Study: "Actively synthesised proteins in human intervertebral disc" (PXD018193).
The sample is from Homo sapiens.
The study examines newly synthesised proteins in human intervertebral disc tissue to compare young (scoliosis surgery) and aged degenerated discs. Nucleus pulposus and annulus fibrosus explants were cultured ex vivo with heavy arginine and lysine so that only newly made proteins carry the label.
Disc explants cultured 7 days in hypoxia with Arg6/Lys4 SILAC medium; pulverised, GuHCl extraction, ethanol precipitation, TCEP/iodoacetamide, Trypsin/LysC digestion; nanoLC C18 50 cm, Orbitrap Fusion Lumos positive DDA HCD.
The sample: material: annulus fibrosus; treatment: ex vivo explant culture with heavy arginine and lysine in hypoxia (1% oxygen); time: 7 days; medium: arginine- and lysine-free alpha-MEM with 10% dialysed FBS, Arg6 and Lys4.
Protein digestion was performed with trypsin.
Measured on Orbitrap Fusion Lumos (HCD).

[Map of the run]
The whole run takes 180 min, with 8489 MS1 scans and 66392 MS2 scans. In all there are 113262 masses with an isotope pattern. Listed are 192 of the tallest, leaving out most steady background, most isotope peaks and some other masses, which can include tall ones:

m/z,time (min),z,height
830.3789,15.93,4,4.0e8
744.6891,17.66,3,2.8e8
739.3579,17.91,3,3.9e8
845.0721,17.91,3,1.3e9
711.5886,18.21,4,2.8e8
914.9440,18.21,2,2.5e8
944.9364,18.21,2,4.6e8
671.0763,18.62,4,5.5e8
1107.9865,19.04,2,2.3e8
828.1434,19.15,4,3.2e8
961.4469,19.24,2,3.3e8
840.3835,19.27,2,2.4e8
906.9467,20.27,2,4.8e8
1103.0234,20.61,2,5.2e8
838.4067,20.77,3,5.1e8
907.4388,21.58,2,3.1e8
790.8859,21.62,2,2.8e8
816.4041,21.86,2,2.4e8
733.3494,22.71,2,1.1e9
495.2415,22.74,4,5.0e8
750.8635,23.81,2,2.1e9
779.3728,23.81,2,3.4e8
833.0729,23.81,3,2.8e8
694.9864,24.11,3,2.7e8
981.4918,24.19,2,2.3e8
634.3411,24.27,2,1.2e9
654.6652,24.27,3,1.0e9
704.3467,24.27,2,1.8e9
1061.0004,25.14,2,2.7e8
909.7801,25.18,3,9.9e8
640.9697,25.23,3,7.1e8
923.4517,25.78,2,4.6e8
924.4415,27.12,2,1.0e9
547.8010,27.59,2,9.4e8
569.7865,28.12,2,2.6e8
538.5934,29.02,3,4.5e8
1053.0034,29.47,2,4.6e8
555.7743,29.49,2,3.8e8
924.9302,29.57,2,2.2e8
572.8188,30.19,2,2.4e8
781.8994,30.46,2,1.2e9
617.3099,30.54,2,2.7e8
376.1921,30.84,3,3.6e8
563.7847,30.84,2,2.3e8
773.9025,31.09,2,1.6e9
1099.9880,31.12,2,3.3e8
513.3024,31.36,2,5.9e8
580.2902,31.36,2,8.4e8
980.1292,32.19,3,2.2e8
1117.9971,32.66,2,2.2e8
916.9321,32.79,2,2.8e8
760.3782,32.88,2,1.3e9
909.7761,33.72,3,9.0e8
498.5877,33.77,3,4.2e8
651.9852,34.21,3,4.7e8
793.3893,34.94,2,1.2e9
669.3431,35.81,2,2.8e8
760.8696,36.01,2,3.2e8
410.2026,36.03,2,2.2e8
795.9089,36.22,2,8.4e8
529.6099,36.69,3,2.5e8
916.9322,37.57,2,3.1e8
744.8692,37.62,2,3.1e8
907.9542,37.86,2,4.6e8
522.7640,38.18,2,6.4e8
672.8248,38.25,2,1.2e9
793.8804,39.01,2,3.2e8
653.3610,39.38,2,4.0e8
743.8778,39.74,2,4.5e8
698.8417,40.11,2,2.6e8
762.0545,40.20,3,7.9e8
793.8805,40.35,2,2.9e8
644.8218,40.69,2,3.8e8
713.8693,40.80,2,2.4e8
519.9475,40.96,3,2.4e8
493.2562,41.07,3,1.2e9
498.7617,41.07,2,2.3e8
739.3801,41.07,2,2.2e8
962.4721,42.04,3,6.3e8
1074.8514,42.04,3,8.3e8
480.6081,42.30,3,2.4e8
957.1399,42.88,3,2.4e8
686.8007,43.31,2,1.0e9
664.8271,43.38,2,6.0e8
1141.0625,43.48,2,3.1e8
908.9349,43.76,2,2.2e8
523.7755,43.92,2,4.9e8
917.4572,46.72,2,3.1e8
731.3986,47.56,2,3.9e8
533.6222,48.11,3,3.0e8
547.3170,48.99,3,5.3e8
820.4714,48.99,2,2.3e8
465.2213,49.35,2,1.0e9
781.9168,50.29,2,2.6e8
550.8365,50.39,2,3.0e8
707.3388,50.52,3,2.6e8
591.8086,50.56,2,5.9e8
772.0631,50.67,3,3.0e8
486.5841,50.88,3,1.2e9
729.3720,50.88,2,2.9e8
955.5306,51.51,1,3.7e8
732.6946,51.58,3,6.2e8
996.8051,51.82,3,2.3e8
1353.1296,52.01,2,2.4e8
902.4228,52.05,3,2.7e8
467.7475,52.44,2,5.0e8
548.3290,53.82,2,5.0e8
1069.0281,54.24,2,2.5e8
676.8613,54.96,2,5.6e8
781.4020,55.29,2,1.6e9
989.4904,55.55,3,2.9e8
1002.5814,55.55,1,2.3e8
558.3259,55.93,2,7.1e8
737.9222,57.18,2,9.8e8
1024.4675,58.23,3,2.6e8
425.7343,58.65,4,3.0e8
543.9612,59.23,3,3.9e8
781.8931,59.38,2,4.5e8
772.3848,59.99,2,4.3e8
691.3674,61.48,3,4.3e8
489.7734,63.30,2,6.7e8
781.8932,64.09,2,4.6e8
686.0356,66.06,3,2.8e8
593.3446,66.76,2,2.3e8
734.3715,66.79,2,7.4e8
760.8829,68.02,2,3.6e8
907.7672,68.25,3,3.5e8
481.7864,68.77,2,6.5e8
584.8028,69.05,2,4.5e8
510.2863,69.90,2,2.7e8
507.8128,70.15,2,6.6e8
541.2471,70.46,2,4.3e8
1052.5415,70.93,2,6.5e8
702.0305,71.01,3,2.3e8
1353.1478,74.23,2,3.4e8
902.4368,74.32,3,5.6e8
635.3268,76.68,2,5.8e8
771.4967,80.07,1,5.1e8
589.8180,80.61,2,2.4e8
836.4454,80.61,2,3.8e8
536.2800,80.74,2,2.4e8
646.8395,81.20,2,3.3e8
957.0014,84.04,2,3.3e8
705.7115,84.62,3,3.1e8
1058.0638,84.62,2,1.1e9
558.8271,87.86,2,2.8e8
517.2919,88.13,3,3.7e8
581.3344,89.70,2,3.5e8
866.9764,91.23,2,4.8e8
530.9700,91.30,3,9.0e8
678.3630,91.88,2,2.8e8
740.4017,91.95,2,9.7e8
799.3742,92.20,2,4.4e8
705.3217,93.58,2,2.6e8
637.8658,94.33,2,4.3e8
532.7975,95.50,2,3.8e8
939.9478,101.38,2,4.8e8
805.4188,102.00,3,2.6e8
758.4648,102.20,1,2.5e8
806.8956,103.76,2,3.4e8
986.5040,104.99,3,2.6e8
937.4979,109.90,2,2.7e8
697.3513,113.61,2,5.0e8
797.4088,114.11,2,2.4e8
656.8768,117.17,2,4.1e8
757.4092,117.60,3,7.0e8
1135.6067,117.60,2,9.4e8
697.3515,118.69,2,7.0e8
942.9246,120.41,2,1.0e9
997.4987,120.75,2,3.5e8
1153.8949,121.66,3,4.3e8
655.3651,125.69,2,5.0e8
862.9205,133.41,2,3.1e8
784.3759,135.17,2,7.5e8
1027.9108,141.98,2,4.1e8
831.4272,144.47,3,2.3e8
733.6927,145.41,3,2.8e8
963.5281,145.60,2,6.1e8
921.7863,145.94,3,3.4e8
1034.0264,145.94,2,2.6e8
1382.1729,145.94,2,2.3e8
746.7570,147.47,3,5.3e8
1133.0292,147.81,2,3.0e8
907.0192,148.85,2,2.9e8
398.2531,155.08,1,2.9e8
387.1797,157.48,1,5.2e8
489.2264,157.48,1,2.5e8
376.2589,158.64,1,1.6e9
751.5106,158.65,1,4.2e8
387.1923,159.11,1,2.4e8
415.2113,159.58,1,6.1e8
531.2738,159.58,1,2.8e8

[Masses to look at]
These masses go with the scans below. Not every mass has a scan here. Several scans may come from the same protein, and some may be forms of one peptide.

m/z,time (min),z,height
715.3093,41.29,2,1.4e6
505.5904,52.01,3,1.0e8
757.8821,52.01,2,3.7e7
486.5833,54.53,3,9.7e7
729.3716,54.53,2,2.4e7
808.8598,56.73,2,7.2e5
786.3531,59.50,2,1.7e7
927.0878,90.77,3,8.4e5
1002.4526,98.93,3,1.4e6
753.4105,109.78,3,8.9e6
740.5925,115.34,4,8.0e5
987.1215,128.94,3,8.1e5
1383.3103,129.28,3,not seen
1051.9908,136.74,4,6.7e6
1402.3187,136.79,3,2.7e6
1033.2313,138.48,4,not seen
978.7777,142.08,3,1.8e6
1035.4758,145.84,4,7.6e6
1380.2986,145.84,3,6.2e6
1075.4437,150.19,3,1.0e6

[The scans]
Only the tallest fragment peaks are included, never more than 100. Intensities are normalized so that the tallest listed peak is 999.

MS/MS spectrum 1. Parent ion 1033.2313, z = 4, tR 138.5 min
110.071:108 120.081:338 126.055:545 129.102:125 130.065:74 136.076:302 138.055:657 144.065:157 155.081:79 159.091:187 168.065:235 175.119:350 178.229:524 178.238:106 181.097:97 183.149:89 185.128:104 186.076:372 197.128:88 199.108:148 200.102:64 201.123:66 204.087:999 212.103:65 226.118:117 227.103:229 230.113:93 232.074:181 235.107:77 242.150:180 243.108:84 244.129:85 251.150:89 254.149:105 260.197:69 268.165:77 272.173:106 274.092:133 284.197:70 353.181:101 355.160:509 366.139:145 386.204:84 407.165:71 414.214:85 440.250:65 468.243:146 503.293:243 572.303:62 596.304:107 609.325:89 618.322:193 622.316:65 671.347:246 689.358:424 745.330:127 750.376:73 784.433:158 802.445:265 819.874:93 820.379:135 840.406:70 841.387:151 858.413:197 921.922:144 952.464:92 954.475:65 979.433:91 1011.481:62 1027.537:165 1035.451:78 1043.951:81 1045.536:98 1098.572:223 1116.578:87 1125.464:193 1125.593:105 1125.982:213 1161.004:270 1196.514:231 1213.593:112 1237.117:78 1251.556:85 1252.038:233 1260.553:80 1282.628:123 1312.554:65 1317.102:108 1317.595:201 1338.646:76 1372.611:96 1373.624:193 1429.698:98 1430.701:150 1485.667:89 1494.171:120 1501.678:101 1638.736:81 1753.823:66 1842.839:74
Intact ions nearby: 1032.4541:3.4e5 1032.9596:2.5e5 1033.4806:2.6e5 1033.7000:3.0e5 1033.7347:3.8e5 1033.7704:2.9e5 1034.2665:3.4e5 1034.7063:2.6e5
What each peak is: 175.119 (y1) | 503.293 (y4) | 618.322 (y5) | 689.358 (y6) | 802.445 (y7) | 1045.536 (y9) | 1116.578 (y10) | 1213.593 (y11) | 1373.624 (y12) | 1501.678 (y13) | 1638.736 (y14) | 819.874 (y14++) | 1842.839 (y16) | 921.922 (y16++) | 979.433 (y17++) | 1043.951 (y18++) | 1161.004 (y20++) | 1196.514 (y21++) | 1260.553 (y22++) | 1317.102 (y23++) | 1494.171 (y26++) | 232.074 (b2) | 745.330 (b7) | 858.413 (b8) | 671.347 (y6-H2O) | 784.433 (y7-H2O) | 1027.537 (y9-H2O) | 1098.572 (y10-H2O) | 1035.451 (y18-NH3++) | 1251.556 (y22-H2O++) | 1252.038 (y22-NH3++) | 1372.611 (y24-NH3++) | 1485.667 (y26-NH3++) | 840.406 (b8-H2O) | 841.387 (b8-NH3) | 954.475 (b9-NH3) | 181.097 (internal TP-H2O) | 185.128 (internal AI) | 199.108 (internal TP) | 200.102 (internal QA) | 201.123 (internal TV) | 212.103 (internal QT-H2O) | 227.103 (internal PE) | 230.113 (internal QT) | 235.107 (internal AY) | 242.150 (internal LQ) | 243.108 (internal QN) | 355.160 (internal PEQ) | 386.204 (internal NSAI) | 468.243 (internal PEQL) | 596.304 (internal PEQLQ) | 110.071 (imm. H) | 120.081 (imm. F) | 136.076 (imm. Y) | 159.091 (imm. W) | 820.379 (y14++ iso1) | 1317.595 (y23++ iso1)
Assignment: AC(cam)LQNSAIIATPEQLQAAYEDGFHQC(cam)D(-h2o)AGWLADQTVR - 75%

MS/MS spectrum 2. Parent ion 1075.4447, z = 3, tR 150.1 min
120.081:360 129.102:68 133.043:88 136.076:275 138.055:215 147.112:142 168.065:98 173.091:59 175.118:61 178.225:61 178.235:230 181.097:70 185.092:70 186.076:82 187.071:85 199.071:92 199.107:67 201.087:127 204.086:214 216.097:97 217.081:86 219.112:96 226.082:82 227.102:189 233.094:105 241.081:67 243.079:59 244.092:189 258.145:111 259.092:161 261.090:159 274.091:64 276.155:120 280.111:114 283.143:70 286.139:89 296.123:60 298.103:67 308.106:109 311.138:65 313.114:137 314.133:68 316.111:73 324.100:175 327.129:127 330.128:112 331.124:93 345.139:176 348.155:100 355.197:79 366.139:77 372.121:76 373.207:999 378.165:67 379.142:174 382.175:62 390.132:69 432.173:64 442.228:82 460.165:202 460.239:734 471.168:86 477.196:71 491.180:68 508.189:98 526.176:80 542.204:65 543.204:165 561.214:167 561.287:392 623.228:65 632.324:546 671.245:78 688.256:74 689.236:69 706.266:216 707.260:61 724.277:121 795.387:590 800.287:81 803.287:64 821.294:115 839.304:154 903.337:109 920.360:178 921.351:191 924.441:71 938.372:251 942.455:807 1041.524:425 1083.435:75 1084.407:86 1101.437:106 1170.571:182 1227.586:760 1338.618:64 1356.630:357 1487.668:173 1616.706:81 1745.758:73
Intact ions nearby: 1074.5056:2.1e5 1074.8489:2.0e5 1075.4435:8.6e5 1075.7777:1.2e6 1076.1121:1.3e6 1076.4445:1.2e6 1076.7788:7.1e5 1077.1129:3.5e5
What each peak is: 147.112 (y1) | 276.155 (y2) | 373.207 (y3) | 460.239 (y4) | 561.287 (y5) | 632.324 (y6) | 795.387 (y7) | 942.455 (y8) | 1041.524 (y9) | 1170.571 (y10) | 1227.586 (y11) | 1356.630 (y12) | 1487.668 (y13) | 1616.706 (y14) | 1745.758 (y15) | 217.081 (b2) | 331.124 (b3) | 460.165 (b4) | 561.214 (b5) | 724.277 (b6) | 839.304 (b7) | 938.372 (b8) | 1101.437 (b9) | 129.102 (y1-H2O) | 258.145 (y2-H2O) | 355.197 (y3-H2O) | 442.228 (y4-H2O) | 924.441 (y8-H2O) | 1338.618 (y12-H2O) | 199.071 (b2-H2O) | 313.114 (b3-H2O) | 543.204 (b5-H2O) | 706.266 (b6-H2O) | 821.294 (b7-H2O) | 920.360 (b8-H2O) | 921.351 (b8-NH3) | 1083.435 (b9-H2O) | 1084.407 (b9-NH3) | 432.173 (a4) | 173.091 (internal AT) | 185.092 (internal SP) | 187.071 (internal EG) | 199.107 (internal PE-CO) | 201.087 (internal AE) | 216.097 (internal TN) | 219.112 (internal FA) | 226.082 (internal NE-H2O) | 227.102 (internal PE) | 233.094 (internal EM-CO) | 241.081 (internal EE-H2O) | 243.079 (internal EM-H2O) | 244.092 (internal NE) | 259.092 (internal EE) | 261.090 (internal EM) | 280.111 (internal C(cam)F-CO) | 283.143 (internal FY-CO) | 286.139 (internal GEV) | 296.123 (internal SPE-H2O) | 298.103 (internal EGE-H2O) | 308.106 (internal C(cam)F) | 311.138 (internal FY) | 314.133 (internal SPE) | 316.111 (internal EGE) | 324.100 (internal YC(cam)) | 327.129 (internal TNE-H2O) | 330.128 (internal AEE) | 345.139 (internal TNE) | 348.155 (internal FAE) | 372.121 (internal EEM-H2O) | 378.165 (internal YDV) | 379.142 (internal C(cam)FA) | 382.175 (internal FYA) | 390.132 (internal EEM) | 471.168 (internal YC(cam)F) | 477.196 (internal FAEE) | 508.189 (internal C(cam)FAE) | 542.204 (internal YC(cam)FA) | 120.081 (imm. F) | 133.043 (imm. C(cam)) | 136.076 (imm. Y)
Assignment: DTNETYDVYC(cam)FAEEMEGEVFYATSPEK - 99%

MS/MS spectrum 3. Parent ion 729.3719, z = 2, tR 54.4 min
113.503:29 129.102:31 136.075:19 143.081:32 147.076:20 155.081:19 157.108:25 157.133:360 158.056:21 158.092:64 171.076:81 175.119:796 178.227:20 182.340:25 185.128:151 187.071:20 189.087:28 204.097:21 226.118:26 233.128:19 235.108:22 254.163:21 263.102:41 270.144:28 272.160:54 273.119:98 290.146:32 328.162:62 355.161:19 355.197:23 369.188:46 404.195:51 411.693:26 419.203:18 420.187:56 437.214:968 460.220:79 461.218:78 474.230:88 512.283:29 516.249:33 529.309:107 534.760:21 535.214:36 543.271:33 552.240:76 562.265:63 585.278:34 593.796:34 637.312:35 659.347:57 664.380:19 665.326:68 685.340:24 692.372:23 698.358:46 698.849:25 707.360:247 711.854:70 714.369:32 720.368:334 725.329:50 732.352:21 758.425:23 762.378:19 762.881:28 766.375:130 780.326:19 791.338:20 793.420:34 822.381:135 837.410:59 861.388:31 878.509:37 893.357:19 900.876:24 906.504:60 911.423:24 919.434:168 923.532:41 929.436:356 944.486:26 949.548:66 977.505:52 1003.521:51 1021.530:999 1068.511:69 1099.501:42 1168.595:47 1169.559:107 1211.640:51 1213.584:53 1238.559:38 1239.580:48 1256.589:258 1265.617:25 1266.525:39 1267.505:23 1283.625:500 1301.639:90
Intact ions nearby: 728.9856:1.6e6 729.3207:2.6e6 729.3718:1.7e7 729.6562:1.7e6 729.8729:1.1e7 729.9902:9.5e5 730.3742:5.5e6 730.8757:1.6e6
What each peak is: 175.119 (y1) | 290.146 (y2) | 437.214 (y3) | 552.240 (y4) | 665.326 (y5) | 766.375 (y6) | 929.436 (y7) | 543.271 (y8++) | 593.796 (y9++) | 637.312 (y10++) | 185.128 (b2) | 272.160 (b3) | 529.309 (b5) | 692.372 (b6) | 793.420 (b7) | 906.504 (b8) | 1021.530 (b9) | 1168.595 (b10) | 1283.625 (b11) | 157.108 (y1-H2O) | 158.092 (y1-NH3) | 273.119 (y2-NH3) | 419.203 (y3-H2O) | 420.187 (y3-NH3) | 535.214 (y4-NH3) | 911.423 (y7-H2O) | 1068.511 (y8-NH3) | 534.760 (y8-NH3++) | 1169.559 (y9-NH3) | 585.278 (y9-NH3++) | 1256.589 (y10-NH3) | 685.340 (y11-NH3++) | 355.197 (b4-H2O) | 512.283 (b5-NH3) | 1003.521 (b9-H2O) | 1265.617 (b11-H2O) | 157.133 (a2) | 664.380 (a6) | 878.509 (a8) | 720.368 (prec-H2O++) | 171.076 (internal ST-H2O) | 189.087 (internal ST) | 235.108 (internal DF-CO) | 263.102 (internal DF) | 136.075 (imm. Y)
Assignment: AISTRYTLDFDR - 99%

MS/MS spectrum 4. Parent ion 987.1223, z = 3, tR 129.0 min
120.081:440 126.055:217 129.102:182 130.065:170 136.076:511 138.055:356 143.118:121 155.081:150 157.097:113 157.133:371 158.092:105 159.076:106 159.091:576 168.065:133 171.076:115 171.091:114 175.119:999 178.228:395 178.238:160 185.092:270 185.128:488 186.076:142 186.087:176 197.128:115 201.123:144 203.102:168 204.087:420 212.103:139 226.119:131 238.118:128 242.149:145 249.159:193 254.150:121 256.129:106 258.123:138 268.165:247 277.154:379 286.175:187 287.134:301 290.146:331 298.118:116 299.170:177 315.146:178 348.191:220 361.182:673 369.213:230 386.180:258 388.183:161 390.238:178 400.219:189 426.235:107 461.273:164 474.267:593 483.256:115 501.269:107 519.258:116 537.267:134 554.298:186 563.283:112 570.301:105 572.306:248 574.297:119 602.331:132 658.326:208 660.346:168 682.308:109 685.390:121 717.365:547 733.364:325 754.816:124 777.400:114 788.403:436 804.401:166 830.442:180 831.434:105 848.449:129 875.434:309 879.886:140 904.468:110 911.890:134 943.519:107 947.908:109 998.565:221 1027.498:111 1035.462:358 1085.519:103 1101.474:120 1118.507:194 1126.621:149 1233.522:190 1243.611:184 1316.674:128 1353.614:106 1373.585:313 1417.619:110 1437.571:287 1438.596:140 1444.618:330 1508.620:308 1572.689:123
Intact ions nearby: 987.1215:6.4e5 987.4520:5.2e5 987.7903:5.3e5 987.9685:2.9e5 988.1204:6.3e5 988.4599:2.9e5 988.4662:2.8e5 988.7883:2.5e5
What each peak is: none made
Assignment: unidentified

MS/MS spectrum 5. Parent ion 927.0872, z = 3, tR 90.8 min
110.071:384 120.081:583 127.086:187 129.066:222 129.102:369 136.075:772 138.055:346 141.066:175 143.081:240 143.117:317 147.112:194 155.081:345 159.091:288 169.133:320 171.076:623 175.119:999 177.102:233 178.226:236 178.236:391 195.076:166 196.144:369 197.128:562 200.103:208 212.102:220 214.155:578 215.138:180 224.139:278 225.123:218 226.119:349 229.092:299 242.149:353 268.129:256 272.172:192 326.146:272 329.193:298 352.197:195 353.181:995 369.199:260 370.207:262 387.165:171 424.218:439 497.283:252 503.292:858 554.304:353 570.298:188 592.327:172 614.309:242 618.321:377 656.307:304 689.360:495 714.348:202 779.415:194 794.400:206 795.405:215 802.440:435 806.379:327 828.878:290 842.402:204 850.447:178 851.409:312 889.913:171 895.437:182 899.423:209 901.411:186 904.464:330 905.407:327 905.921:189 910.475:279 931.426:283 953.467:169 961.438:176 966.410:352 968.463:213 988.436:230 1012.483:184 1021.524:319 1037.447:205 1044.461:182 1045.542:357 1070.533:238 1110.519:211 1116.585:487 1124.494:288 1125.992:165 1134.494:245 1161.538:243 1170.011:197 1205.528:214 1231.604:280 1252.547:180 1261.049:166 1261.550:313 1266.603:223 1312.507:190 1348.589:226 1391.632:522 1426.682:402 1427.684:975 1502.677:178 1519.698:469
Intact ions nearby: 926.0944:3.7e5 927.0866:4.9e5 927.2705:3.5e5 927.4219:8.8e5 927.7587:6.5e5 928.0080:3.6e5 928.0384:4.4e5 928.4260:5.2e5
What each peak is: 175.119 (y1) | 503.292 (y4) | 618.321 (y5) | 689.360 (y6) | 802.440 (y7) | 1045.542 (y9) | 1116.585 (y10) | 1231.604 (y11) | 1391.632 (y12) | 1519.698 (y13) | 828.878 (y14++) | 988.436 (y17++) | 1134.494 (y19++) | 1170.011 (y20++) | 1205.528 (y21++) | 242.149 (b2) | 370.207 (b3) | 1502.677 (y13-NH3) | 1261.049 (y22-NH3++) | 224.139 (b2-H2O) | 225.123 (b2-NH3) | 352.197 (b3-H2O) | 353.181 (b3-NH3) | 424.218 (b4-NH3) | 901.411 (b8-H2O) | 1037.447 (b18-NH3++) | 214.155 (a2) | 129.066 (internal AG) | 143.081 (internal AA) | 200.103 (internal QA) | 110.071 (imm. H) | 120.081 (imm. F) | 136.075 (imm. Y) | 159.091 (imm. W) | 1261.550 (y22-NH3++ iso1)
Assignment: QLQAAYEDGFHQC(cam)DAGWLADQTVR - 99%

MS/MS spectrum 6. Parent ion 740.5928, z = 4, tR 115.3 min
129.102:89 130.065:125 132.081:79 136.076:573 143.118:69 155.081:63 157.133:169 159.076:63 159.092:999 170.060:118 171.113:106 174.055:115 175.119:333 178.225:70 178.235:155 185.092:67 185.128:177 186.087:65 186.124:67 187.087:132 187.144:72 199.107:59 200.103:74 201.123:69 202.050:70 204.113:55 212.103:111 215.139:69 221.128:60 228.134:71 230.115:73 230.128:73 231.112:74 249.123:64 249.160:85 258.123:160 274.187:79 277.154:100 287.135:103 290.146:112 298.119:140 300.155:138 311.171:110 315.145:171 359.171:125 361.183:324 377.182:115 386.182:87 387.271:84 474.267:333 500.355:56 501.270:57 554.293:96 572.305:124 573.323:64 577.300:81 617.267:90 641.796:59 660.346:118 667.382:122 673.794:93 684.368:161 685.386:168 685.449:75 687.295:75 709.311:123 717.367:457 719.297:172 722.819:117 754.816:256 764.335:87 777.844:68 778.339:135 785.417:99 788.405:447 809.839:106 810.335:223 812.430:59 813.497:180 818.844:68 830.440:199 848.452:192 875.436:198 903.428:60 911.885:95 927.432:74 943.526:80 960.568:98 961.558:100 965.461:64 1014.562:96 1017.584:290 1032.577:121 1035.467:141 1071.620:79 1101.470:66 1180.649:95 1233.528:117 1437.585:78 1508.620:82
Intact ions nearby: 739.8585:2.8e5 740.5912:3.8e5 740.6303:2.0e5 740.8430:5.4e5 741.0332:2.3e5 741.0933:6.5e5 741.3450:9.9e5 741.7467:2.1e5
What each peak is: none made
Assignment: unknown

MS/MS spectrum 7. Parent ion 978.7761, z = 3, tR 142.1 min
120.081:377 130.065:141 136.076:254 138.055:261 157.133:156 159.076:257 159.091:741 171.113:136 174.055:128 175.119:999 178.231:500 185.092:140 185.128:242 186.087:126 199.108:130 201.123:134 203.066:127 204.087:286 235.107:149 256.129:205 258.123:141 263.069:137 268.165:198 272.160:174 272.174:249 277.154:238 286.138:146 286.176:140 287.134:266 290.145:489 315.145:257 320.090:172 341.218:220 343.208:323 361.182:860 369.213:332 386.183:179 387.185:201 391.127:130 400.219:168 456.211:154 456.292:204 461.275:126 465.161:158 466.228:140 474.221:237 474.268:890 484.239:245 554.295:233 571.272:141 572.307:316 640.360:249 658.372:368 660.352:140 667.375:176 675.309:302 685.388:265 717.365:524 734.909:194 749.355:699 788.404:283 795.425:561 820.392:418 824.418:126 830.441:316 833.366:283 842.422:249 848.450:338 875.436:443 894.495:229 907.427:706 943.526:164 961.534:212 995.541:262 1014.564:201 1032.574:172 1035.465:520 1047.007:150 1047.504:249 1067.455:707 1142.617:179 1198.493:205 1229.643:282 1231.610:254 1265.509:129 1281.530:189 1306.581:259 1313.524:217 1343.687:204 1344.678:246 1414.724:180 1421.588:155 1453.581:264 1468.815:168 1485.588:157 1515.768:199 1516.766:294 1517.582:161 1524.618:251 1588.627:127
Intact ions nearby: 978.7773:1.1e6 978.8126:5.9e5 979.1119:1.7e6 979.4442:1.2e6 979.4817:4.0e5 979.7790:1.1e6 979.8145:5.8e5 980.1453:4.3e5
What each peak is: 175.119 (y1) | 290.145 (y2) | 361.182 (y3) | 474.268 (y4) | 749.355 (y6) | 820.392 (y7) | 907.427 (y8) | 1067.455 (y9) | 1198.493 (y10) | 1313.524 (y11) | 1517.582 (y13) | 1588.627 (y14) | 185.128 (b2) | 286.176 (b3) | 572.307 (b6) | 685.388 (b7) | 848.450 (b8) | 961.534 (b9) | 1032.574 (b10) | 675.309 (y5-NH3) | 1453.581 (y13-CH4SO) | 1524.618 (y14-CH4SO) | 268.165 (b3-H2O) | 369.213 (b4-H2O) | 554.295 (b6-H2O) | 667.375 (b7-H2O) | 830.441 (b8-H2O) | 943.526 (b9-H2O) | 1014.564 (b10-H2O) | 157.133 (a2) | 159.076 (internal TG) | 186.087 (internal GQ) | 258.123 (internal AW) | 263.069 (internal M(ox)D) | 277.154 (internal LY) | 287.134 (internal TGQ) | 315.145 (internal WQ) | 320.090 (internal GM(ox)D) | 386.183 (internal AWQ) | 391.127 (internal AGM(ox)D) | 400.219 (internal TGQL) | 461.275 (internal LYLA) | 136.076 (imm. Y) | 159.091 (imm. W)
Assignment: LATTGQLYLAWQAGM(ox)DMC(cam)SAGW(diox)LADR - 70%; or LATTGQLYLAWQAGM(ox)DM(diox)C(cam)SAGWLADR - 5%
Localization is not certain.

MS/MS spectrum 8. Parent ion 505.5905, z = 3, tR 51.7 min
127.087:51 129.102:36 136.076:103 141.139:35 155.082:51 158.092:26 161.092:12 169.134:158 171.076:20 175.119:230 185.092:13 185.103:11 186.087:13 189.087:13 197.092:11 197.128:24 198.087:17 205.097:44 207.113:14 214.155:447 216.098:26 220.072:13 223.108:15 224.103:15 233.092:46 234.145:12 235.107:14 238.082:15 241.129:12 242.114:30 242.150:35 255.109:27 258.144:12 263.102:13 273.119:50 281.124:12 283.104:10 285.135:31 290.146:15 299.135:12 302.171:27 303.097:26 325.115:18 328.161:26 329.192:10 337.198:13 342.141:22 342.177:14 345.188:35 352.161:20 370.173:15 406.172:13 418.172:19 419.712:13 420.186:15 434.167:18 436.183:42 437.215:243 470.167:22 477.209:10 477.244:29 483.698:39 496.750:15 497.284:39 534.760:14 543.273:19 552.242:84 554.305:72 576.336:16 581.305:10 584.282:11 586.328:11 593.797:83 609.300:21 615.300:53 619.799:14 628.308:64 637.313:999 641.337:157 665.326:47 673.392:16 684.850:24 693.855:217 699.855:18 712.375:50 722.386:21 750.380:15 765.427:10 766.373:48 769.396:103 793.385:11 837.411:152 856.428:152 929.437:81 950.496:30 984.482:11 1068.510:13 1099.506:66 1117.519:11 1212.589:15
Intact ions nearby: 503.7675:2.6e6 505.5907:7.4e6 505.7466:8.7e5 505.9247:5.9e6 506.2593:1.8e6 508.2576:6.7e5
Against scan 3, the neutral mass is about 57.02 Da heavier. Shared peaks include that scan's y3, y4, y5, y6, y7, y8++, y9++ and y10++. Shifted by that mass: that scan's b2 to 242.150, b5 to 586.328.
What each peak is: 175.119 (y1) | 290.146 (y2) | 437.215 (y3) | 552.242 (y4) | 665.326 (y5) | 766.373 (y6) | 929.437 (y7) | 543.273 (y8++) | 593.797 (y9++) | 637.313 (y10++) | 693.855 (y11++) | 242.150 (b2) | 586.328 (b5) | 158.092 (y1-NH3) | 273.119 (y2-NH3) | 420.186 (y3-NH3) | 1068.510 (y8-NH3) | 534.760 (y8-NH3++) | 628.308 (y10-H2O++) | 684.850 (y11-H2O++) | 214.155 (a2) | 161.092 (internal ST-CO) | 171.076 (internal ST-H2O) | 189.087 (internal ST) | 235.107 (internal DF-CO) | 263.102 (internal DF) | 302.171 (internal IST) | 345.188 (internal STR) | 136.076 (imm. Y)
Assignment: (cam)-AISTRYTLDFDR - 90%

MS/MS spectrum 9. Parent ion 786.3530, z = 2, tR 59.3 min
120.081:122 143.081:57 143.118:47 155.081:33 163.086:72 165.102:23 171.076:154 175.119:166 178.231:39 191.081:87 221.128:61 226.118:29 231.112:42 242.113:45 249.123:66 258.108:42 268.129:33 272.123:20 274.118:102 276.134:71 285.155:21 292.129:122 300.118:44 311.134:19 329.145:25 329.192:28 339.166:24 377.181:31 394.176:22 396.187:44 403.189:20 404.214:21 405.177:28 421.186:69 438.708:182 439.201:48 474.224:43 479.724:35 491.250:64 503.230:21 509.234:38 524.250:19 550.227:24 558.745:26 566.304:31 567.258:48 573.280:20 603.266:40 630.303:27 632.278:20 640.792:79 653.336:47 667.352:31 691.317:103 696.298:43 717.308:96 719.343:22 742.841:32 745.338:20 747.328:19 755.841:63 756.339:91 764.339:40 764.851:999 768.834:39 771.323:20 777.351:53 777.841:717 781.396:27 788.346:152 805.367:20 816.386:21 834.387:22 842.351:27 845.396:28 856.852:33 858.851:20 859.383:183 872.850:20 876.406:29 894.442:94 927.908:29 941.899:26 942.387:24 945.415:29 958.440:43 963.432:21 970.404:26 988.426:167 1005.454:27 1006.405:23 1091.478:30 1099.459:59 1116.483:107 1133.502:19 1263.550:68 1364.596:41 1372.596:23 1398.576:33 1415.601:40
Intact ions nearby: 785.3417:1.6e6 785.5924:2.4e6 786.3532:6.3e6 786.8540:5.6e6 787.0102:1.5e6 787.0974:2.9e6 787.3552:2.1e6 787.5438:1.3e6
What each peak is: 175.119 (y1) | 491.250 (y3) | 805.367 (y6) | 403.189 (y6++) | 876.406 (y7) | 438.708 (y7++) | 1005.454 (y8) | 503.230 (y8++) | 1133.502 (y9) | 640.792 (y10++) | 691.317 (y11++) | 191.081 (b1) | 292.129 (b2) | 439.201 (b3) | 567.258 (b4) | 696.298 (b5) | 474.224 (y3-NH3) | 603.266 (y4-NH3) | 717.308 (y5-NH3) | 788.346 (y6-NH3) | 859.383 (y7-NH3) | 988.426 (y8-NH3) | 1116.483 (y9-NH3) | 558.745 (y9-NH3++) | 1263.550 (y10-NH3) | 632.278 (y10-NH3++) | 1364.596 (y11-NH3) | 274.118 (b2-H2O) | 421.186 (b3-H2O) | 550.227 (b4-NH3) | 163.086 (a1) | 777.351 (prec-H2O++) | 777.841 (prec-NH3++) | 143.081 (internal AA) | 221.128 (internal TF-CO) | 231.112 (internal TF-H2O) | 249.123 (internal TF) | 258.108 (internal QE) | 272.123 (internal EAA) | 276.134 (internal FQ) | 311.134 (internal QEA-H2O) | 329.145 (internal QEA) | 377.181 (internal TFQ) | 405.177 (internal FQE) | 120.081 (imm. F)
Assignment: (carb)-FTFQEAANEC(cam)RR - 90%

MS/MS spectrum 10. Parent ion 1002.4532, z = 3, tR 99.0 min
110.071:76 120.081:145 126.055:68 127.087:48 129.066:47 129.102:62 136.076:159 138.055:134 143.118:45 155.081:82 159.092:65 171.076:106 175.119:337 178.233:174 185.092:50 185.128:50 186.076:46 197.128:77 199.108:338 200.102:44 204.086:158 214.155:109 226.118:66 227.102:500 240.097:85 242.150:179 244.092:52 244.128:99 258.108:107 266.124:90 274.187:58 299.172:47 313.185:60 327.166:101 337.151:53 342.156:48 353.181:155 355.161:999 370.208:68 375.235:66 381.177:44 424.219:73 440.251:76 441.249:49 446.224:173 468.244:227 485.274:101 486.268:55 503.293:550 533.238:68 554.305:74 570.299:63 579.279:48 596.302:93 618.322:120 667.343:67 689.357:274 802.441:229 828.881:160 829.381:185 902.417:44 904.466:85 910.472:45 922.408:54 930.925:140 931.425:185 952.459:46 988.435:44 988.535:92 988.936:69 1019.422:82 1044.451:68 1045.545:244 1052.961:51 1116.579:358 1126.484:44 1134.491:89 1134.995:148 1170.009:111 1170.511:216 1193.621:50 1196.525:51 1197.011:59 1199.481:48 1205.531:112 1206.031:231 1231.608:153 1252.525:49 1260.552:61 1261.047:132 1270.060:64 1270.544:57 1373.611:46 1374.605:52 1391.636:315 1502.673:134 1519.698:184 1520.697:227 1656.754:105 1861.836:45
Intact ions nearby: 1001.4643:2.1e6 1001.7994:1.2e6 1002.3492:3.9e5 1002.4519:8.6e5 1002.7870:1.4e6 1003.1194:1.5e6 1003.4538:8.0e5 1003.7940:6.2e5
Relative to scan 5, this peptide measures about 226.10 Da heavier. The peaks in common include that scan's y11, y12, y13, y14++, y17++, y19++, y20++ and y21++. Moved by the same mass: that scan's b2 to 468.244 (b4 here), b3 to 596.302 (b5 here).
What each peak is: 175.119 (y1) | 274.187 (y2) | 375.235 (y3) | 503.293 (y4) | 618.322 (y5) | 689.357 (y6) | 802.441 (y7) | 1045.545 (y9) | 1116.579 (y10) | 1231.608 (y11) | 1391.636 (y12) | 1519.698 (y13) | 1656.754 (y14) | 828.881 (y14++) | 902.417 (y15++) | 930.925 (y16++) | 988.435 (y17++) | 1052.961 (y18++) | 1134.491 (y19++) | 1170.009 (y20++) | 1205.531 (y21++) | 227.102 (b2) | 355.161 (b3) | 468.244 (b4) | 596.302 (b5) | 667.343 (b6) | 486.268 (y4-NH3) | 1374.605 (y12-NH3) | 1502.673 (y13-NH3) | 922.408 (y16-NH3++) | 1044.451 (y18-NH3++) | 1196.525 (y21-H2O++) | 1197.011 (y21-NH3++) | 1260.552 (y22-H2O++) | 1261.047 (y22-NH3++) | 337.151 (b3-H2O) | 579.279 (b5-NH3) | 199.108 (a2) | 327.166 (a3) | 440.251 (a4) | 129.066 (internal AG) | 185.128 (internal LA) | 200.102 (internal QA) | 214.155 (internal QL-CO) | 240.097 (internal EQ-H2O) | 242.150 (internal QL) | 244.092 (internal DQ) | 258.108 (internal EQ) | 266.124 (internal HQ) | 313.185 (internal LQA) | 342.156 (internal GFH) | 370.208 (internal QLQ) | 441.249 (internal QLQA) | 110.071 (imm. H) | 120.081 (imm. F) | 136.076 (imm. Y) | 159.092 (imm. W) | 829.381 (y14++ iso1) | 931.425 (y16++ iso1) | 988.936 (y17++ iso1) | 1134.995 (y19++ iso1) | 1170.511 (y20++ iso1) | 1206.031 (y21++ iso1) | 1520.697 (y13 iso1)
Assignment: PEQLQAAYEDGFHQC(cam)DAGWLADQTVR - 99%

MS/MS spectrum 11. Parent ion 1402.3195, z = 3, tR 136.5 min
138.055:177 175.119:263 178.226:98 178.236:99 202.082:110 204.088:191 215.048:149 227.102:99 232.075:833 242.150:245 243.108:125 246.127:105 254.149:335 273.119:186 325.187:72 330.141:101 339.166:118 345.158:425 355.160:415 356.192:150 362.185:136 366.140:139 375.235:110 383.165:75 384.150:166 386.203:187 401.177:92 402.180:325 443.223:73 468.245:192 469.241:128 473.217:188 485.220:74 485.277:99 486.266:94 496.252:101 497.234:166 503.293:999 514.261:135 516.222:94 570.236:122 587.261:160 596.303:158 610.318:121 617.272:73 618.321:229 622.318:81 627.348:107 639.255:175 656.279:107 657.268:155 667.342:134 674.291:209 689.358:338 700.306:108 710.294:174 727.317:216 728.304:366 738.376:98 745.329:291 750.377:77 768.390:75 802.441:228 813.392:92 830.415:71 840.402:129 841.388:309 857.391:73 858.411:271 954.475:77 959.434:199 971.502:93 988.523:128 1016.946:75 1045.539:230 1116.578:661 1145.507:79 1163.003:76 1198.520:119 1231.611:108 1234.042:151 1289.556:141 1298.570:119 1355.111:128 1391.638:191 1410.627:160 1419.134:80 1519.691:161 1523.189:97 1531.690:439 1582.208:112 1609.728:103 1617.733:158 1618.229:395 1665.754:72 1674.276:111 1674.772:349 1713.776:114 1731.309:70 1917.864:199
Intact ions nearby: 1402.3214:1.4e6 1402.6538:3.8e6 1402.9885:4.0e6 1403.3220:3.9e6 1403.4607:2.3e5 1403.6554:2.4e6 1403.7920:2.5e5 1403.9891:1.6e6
Against scan 10, this peptide measures about 1199.60 Da heavier. The peaks in common include scan 10's y5, y6, y7, y9, y10, y11, y12 and y13.
What each peak is: 175.119 (y1) | 375.235 (y3) | 503.293 (y4) | 618.321 (y5) | 689.358 (y6) | 802.441 (y7) | 988.523 (y8) | 1045.539 (y9) | 1116.578 (y10) | 1231.611 (y11) | 1391.638 (y12) | 1519.691 (y13) | 1713.776 (y14) | 857.391 (y14++) | 1917.864 (y16) | 959.434 (y16++) | 1016.946 (y17++) | 1163.003 (y19++) | 1198.520 (y20++) | 1234.042 (y21++) | 1531.690 (y26++) | 1582.208 (y27++) | 1617.733 (y28++) | 1674.276 (y29++) | 232.075 (b2) | 345.158 (b3) | 473.217 (b4) | 587.261 (b5) | 674.291 (b6) | 745.329 (b7) | 858.411 (b8) | 971.502 (b9) | 486.266 (y4-NH3) | 1289.556 (y22-NH3++) | 1665.754 (y29-NH3++) | 570.236 (b5-NH3) | 656.279 (b6-H2O) | 657.268 (b6-NH3) | 727.317 (b7-H2O) | 728.304 (b7-NH3) | 840.402 (b8-H2O) | 841.388 (b8-NH3) | 954.475 (b9-NH3) | 830.415 (a8) | 202.082 (internal NS) | 227.102 (internal PE) | 242.150 (internal LQ) | 243.108 (internal QN) | 273.119 (internal NSA) | 330.141 (internal QNS) | 355.160 (internal PEQ) | 356.192 (internal LQN) | 386.203 (internal NSAI) | 401.177 (internal QNSA) | 402.180 (internal C(cam)LQ) | 443.223 (internal LQNS) | 468.245 (internal PEQL) | 516.222 (internal C(cam)LQN) | 596.303 (internal PEQLQ) | 667.342 (internal PEQLQA) | 1618.229 (y28++ iso1) | 1674.772 (y29++ iso1)
Assignment: AC(cam)LQNSAIIATPEQLQAAYEDGFH(cam)QC(cam)DAGWLADQTVR - 90%

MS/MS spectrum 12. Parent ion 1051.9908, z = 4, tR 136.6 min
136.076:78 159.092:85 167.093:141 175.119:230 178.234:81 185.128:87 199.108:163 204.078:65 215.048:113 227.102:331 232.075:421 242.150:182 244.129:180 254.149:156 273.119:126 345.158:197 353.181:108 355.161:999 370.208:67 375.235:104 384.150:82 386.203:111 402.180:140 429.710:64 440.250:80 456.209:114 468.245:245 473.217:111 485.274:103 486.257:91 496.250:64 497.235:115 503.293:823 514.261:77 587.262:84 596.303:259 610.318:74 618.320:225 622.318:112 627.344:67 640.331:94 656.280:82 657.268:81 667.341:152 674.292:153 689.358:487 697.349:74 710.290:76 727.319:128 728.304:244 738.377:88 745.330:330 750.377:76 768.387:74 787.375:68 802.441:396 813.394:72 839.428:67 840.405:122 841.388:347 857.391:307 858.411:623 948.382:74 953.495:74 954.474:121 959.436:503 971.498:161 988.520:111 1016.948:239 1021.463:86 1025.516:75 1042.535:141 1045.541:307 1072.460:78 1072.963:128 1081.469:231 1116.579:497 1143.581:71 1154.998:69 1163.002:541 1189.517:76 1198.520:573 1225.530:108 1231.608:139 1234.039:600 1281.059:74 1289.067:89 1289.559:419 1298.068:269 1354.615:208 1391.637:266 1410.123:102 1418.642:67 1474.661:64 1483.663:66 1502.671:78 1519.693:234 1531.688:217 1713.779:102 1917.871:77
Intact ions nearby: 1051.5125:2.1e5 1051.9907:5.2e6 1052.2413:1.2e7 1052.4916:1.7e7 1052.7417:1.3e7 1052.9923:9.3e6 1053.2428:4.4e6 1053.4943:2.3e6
Same neutral mass as scan 11, in a different charge state and at about the same time. Recurring here: that scan's y14++, y16, y16++, y17++, y19++, y20++, y21++ and y26++.
What each peak is: 175.119 (y1) | 375.235 (y3) | 503.293 (y4) | 618.320 (y5) | 689.358 (y6) | 802.441 (y7) | 988.520 (y8) | 1045.541 (y9) | 1116.579 (y10) | 1231.608 (y11) | 1391.637 (y12) | 1519.693 (y13) | 1713.779 (y14) | 857.391 (y14++) | 1917.871 (y16) | 959.436 (y16++) | 1016.948 (y17++) | 1081.469 (y18++) | 1163.002 (y19++) | 1198.520 (y20++) | 1234.039 (y21++) | 1298.068 (y22++) | 1354.615 (y23++) | 1418.642 (y24++) | 1531.688 (y26++) | 1021.463 (y26+++) | 232.075 (b2) | 345.158 (b3) | 473.217 (b4) | 587.262 (b5) | 674.292 (b6) | 745.330 (b7) | 858.411 (b8) | 971.498 (b9) | 1042.535 (b10) | 1143.581 (b11) | 1502.671 (y13-NH3) | 1072.460 (y18-H2O++) | 1072.963 (y18-NH3++) | 1189.517 (y20-H2O++) | 1225.530 (y21-NH3++) | 1289.067 (y22-H2O++) | 1289.559 (y22-NH3++) | 1410.123 (y24-NH3++) | 1474.661 (y25-NH3++) | 656.280 (b6-H2O) | 657.268 (b6-NH3) | 727.319 (b7-H2O) | 728.304 (b7-NH3) | 840.405 (b8-H2O) | 841.388 (b8-NH3) | 953.495 (b9-H2O) | 954.474 (b9-NH3) | 1025.516 (b10-NH3) | 204.078 (a2) | 185.128 (internal AI) | 199.108 (internal TP) | 227.102 (internal PE) | 242.150 (internal LQ) | 273.119 (internal NSA) | 355.161 (internal PEQ) | 370.208 (internal QLQ) | 386.203 (internal NSAI) | 402.180 (internal C(cam)LQ) | 456.209 (internal TPEQ) | 468.245 (internal PEQL) | 596.303 (internal PEQLQ) | 667.341 (internal PEQLQA) | 136.076 (imm. Y) | 159.092 (imm. W)
Assignment: AC(cam)LQNSAIIATPEQLQAAYEDGFH(cam)QC(cam)DAGWLADQTVR - 90%

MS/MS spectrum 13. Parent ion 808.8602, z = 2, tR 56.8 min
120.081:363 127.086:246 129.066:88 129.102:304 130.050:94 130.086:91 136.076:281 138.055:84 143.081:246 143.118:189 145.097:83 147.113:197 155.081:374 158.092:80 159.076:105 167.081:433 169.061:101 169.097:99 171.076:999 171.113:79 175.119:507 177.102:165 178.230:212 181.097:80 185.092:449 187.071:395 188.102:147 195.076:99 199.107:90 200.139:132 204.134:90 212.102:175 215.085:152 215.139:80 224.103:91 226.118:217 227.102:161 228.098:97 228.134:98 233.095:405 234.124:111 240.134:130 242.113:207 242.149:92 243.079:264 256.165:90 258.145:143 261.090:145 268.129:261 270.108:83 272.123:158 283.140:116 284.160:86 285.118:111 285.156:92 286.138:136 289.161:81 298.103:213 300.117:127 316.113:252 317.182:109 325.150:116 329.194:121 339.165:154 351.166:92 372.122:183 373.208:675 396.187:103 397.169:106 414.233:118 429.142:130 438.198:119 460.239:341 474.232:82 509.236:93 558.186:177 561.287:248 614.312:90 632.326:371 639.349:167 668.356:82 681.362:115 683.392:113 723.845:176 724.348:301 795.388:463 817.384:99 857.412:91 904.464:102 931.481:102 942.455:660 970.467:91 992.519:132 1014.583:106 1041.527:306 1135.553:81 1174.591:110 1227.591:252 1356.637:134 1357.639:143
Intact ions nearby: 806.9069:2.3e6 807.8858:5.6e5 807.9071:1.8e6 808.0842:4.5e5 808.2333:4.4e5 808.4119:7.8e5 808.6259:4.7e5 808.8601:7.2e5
Against scan 2, the neutral mass is about 1607.61 Da lighter. Recurring here: that scan's y4, y5, y6, y7, y8, y9, y11 and y12.
What each peak is: 147.113 (y1) | 373.208 (y3) | 460.239 (y4) | 561.287 (y5) | 632.326 (y6) | 795.388 (y7) | 942.455 (y8) | 1041.527 (y9) | 1227.591 (y11) | 1356.637 (y12) | 261.090 (b2) | 129.102 (y1-H2O) | 130.086 (y1-NH3) | 258.145 (y2-H2O) | 614.312 (y6-H2O) | 243.079 (b2-H2O) | 372.122 (b3-H2O) | 429.142 (b4-H2O) | 558.186 (b5-H2O) | 233.095 (a2) | 268.129 (internal GEV-H2O) | 286.138 (internal GEV) | 298.103 (internal EGE-H2O) | 316.113 (internal EGE) | 120.081 (imm. F) | 136.076 (imm. Y) | 1357.639 (y12 iso1)
Assignment: EMEGEVFYATSPEK - 99%

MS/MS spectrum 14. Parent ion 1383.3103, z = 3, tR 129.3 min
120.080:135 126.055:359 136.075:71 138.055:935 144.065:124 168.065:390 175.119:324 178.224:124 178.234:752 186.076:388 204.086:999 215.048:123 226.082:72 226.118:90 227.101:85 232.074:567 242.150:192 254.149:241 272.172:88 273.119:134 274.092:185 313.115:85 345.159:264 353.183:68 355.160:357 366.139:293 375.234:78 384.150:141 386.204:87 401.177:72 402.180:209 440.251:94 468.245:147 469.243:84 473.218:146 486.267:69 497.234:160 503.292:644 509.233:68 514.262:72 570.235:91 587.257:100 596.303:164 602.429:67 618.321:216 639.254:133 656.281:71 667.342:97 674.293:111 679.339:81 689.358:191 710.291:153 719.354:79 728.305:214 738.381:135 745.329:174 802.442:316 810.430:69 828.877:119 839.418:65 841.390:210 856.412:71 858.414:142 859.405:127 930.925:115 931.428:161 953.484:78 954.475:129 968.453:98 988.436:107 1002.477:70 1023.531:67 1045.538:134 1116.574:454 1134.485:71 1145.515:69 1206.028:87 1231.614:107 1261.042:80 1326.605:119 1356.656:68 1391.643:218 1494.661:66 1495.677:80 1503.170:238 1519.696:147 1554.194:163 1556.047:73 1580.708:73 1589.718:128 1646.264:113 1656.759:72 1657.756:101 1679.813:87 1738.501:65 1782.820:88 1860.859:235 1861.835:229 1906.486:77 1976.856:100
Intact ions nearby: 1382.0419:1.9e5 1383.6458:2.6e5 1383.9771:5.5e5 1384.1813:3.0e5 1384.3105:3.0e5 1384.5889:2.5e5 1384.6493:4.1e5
Compared with scan 12, the neutral mass is about 57.03 Da lighter. The peaks in common include that scan's y5, y6, y7, y9, y10, y11, y12 and y13. Shifted by that mass, divided by the ion's charge: that scan's y14 to 1656.759, y14++ to 828.877, y16 to 1860.859, y16++ to 930.925, y17++ to 988.436.
What each peak is: 175.119 (y1) | 375.234 (y3) | 503.292 (y4) | 618.321 (y5) | 689.358 (y6) | 802.442 (y7) | 1045.538 (y9) | 1116.574 (y10) | 1231.614 (y11) | 1391.643 (y12) | 1519.696 (y13) | 1656.759 (y14) | 828.877 (y14++) | 1860.859 (y16) | 930.925 (y16++) | 988.436 (y17++) | 1134.485 (y19++) | 1503.170 (y26++) | 232.074 (b2) | 345.159 (b3) | 473.218 (b4) | 587.257 (b5) | 674.293 (b6) | 745.329 (b7) | 858.414 (b8) | 1580.708 (b29++) | 486.267 (y4-NH3) | 1261.042 (y22-NH3++) | 1494.661 (y26-NH3++) | 570.235 (b5-NH3) | 656.281 (b6-H2O) | 728.305 (b7-NH3) | 841.390 (b8-NH3) | 953.484 (b9-H2O) | 954.475 (b9-NH3) | 273.119 (internal NSA) | 355.160 (internal PEQ) | 386.204 (internal NSAI) | 401.177 (internal QNSA) | 402.180 (internal C(cam)LQ) | 468.245 (internal PEQL) | 596.303 (internal PEQLQ) | 667.342 (internal PEQLQA) | 120.080 (imm. F) | 136.075 (imm. Y) | 931.428 (y16++ iso1) | 1657.756 (y14 iso1)
Assignment: AC(cam)LQNSAIIATPEQLQAAYEDGFHQC(cam)DAGWLADQTVR - 99%

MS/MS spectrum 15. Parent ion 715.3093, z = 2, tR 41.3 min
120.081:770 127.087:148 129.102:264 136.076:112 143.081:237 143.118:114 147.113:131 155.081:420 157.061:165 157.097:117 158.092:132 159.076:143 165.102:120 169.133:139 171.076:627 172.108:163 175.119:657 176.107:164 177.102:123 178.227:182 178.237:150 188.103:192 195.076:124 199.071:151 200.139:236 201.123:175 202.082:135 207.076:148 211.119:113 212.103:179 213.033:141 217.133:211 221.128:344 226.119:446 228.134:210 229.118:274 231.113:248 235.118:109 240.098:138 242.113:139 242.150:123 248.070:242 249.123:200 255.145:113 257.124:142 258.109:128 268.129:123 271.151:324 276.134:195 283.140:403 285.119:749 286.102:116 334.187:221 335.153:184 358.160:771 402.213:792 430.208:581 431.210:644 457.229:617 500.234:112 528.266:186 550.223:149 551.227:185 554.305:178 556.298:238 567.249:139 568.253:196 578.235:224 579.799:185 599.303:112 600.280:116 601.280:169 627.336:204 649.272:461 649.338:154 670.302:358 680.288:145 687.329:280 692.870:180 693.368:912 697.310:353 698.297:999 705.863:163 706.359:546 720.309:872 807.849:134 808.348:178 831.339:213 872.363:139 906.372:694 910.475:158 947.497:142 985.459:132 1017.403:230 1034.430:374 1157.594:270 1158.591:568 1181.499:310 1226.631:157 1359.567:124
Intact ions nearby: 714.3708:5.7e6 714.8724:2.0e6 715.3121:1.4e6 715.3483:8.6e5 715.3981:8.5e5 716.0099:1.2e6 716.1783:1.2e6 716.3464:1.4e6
What each peak is: 175.119 (y1) | 335.153 (y2) | 578.235 (y4) | 649.272 (y5) | 720.309 (y6) | 906.372 (y7) | 1034.430 (y8) | 1181.499 (y9) | 249.123 (b2) | 158.092 (y1-NH3) | 1017.403 (y8-NH3) | 231.113 (b2-H2O) | 221.128 (a2) | 257.124 (internal AAN) | 120.081 (imm. F)
Assignment: FTFQE(cam)AANEC(cam)R - 90%

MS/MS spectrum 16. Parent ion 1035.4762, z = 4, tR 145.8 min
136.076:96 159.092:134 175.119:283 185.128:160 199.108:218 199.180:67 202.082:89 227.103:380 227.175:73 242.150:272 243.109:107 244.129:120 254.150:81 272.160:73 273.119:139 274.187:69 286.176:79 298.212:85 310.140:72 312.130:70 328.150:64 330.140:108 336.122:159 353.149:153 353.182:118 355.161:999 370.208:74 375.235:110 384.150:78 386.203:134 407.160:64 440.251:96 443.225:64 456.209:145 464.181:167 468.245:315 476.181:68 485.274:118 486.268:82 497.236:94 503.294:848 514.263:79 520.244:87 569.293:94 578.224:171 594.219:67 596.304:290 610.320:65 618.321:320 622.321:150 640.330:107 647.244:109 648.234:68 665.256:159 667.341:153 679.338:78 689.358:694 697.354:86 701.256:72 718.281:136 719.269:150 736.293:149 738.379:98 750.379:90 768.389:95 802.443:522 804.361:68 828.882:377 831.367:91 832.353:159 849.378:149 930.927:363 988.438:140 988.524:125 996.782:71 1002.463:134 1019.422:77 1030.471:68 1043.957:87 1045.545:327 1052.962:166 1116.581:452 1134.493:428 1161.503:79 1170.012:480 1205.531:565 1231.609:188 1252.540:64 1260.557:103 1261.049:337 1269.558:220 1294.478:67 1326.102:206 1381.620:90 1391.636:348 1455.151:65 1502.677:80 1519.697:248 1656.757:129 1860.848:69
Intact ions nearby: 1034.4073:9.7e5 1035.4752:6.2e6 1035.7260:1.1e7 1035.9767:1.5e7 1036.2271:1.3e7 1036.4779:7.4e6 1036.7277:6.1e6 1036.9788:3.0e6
Relative to scan 14, the neutral mass is about 9.03 Da lighter. Shared peaks include that scan's y12, y13, y14, y14++, y16, y16++, y17++ and y19++. Shifted by that mass: that scan's b3 to 336.122, b4 to 464.181, b5 to 578.224, b6 to 665.256, b7 to 736.293.
What each peak is: 175.119 (y1) | 274.187 (y2) | 375.235 (y3) | 503.294 (y4) | 618.321 (y5) | 689.358 (y6) | 802.443 (y7) | 988.524 (y8) | 1045.545 (y9) | 1116.581 (y10) | 1391.636 (y12) | 1519.697 (y13) | 1656.757 (y14) | 828.882 (y14++) | 1860.848 (y16) | 930.927 (y16++) | 988.438 (y17++) | 1052.962 (y18++) | 1134.493 (y19++) | 1170.012 (y20++) | 1205.531 (y21++) | 1269.558 (y22++) | 1326.102 (y23++) | 1002.463 (y26+++) | 336.122 (b3) | 464.181 (b4) | 578.224 (b5) | 665.256 (b6) | 736.293 (b7) | 849.378 (b8) | 1231.609 (b12) | 486.268 (y4-NH3) | 1502.677 (y13-NH3) | 1043.957 (y18-H2O++) | 1161.503 (y20-NH3++) | 1260.557 (y22-H2O++) | 1261.049 (y22-NH3++) | 1381.620 (y24-NH3++) | 647.244 (b6-H2O) | 648.234 (b6-NH3) | 718.281 (b7-H2O) | 719.269 (b7-NH3) | 831.367 (b8-H2O) | 832.353 (b8-NH3) | 185.128 (internal AI) | 199.108 (internal TP) | 199.180 (internal II-CO) | 202.082 (internal NS) | 227.103 (internal PE) | 227.175 (internal II) | 242.150 (internal LQ) | 243.109 (internal QN) | 254.150 (internal SAI-H2O) | 272.160 (internal SAI) | 273.119 (internal NSA) | 286.176 (internal IAT) | 298.212 (internal AII) | 310.140 (internal TPE-H2O) | 312.130 (internal QNS-H2O) | 328.150 (internal TPE) | 330.140 (internal QNS) | 355.161 (internal PEQ) | 370.208 (internal QLQ) | 386.203 (internal NSAI) | 443.225 (internal LQNS) | 456.209 (internal TPEQ) | 468.245 (internal PEQL) | 596.304 (internal PEQLQ) | 667.341 (internal PEQLQA) | 136.076 (imm. Y) | 159.092 (imm. W)
Assignment: AC(triox)LQNSAIIATPEQLQAAYEDGFHQC(cam)DAGWLADQTVR - 85%

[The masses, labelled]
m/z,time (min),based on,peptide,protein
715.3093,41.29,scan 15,FTFQE(cam)AANEC(cam)R,ACAN
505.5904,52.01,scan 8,(cam)-AISTRYTLDFDR,ACAN
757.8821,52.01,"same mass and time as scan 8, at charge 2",(cam)-AISTRYTLDFDR,ACAN
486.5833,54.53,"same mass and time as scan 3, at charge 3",AISTRYTLDFDR,ACAN
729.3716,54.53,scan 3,AISTRYTLDFDR,ACAN
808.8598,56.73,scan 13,EMEGEVFYATSPEK,ACAN
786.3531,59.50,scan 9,(carb)-FTFQEAANEC(cam)RR,ACAN
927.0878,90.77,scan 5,QLQAAYEDGFHQC(cam)DAGWLADQTVR,ACAN
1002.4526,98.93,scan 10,PEQLQAAYEDGFHQC(cam)DAGWLADQTVR,ACAN
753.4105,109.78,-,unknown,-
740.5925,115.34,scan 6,unknown,-
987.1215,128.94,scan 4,unknown,-
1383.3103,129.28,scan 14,AC(cam)LQNSAIIATPEQLQAAYEDGFHQC(cam)DAGWLADQTVR,ACAN
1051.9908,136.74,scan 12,AC(cam)LQNSAIIATPEQLQAAYEDGFH(cam)QC(cam)DAGWLADQTVR,ACAN
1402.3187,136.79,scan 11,AC(cam)LQNSAIIATPEQLQAAYEDGFH(cam)QC(cam)DAGWLADQTVR,ACAN
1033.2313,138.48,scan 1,AC(cam)LQNSAIIATPEQLQAAYEDGFHQC(cam)D(-h2o)AGWLADQTVR (uncertain),"ACAN, if the peptide is right"
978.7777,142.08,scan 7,LATTGQLYLAWQAGM(ox)DMC(cam)SAGW(diox)LADR (uncertain),"ACAN, if the peptide is right"
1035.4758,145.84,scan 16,AC(triox)LQNSAIIATPEQLQAAYEDGFHQC(cam)DAGWLADQTVR,ACAN
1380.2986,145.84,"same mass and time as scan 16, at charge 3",AC(triox)LQNSAIIATPEQLQAAYEDGFHQC(cam)DAGWLADQTVR,ACAN
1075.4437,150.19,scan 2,DTNETYDVYC(cam)FAEEMEGEVFYATSPEK,ACAN

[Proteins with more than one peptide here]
- Scans 2, 3, 5, 8, 9, 10, 11, 12, 13, 14, 15 and 16: 8 peptides of Aggrecan core protein (ACAN, P16112). These scans cover residues 159-170, 174-210 and 237-275 of its 2530 residues. Scans 1 and 7 may belong here too.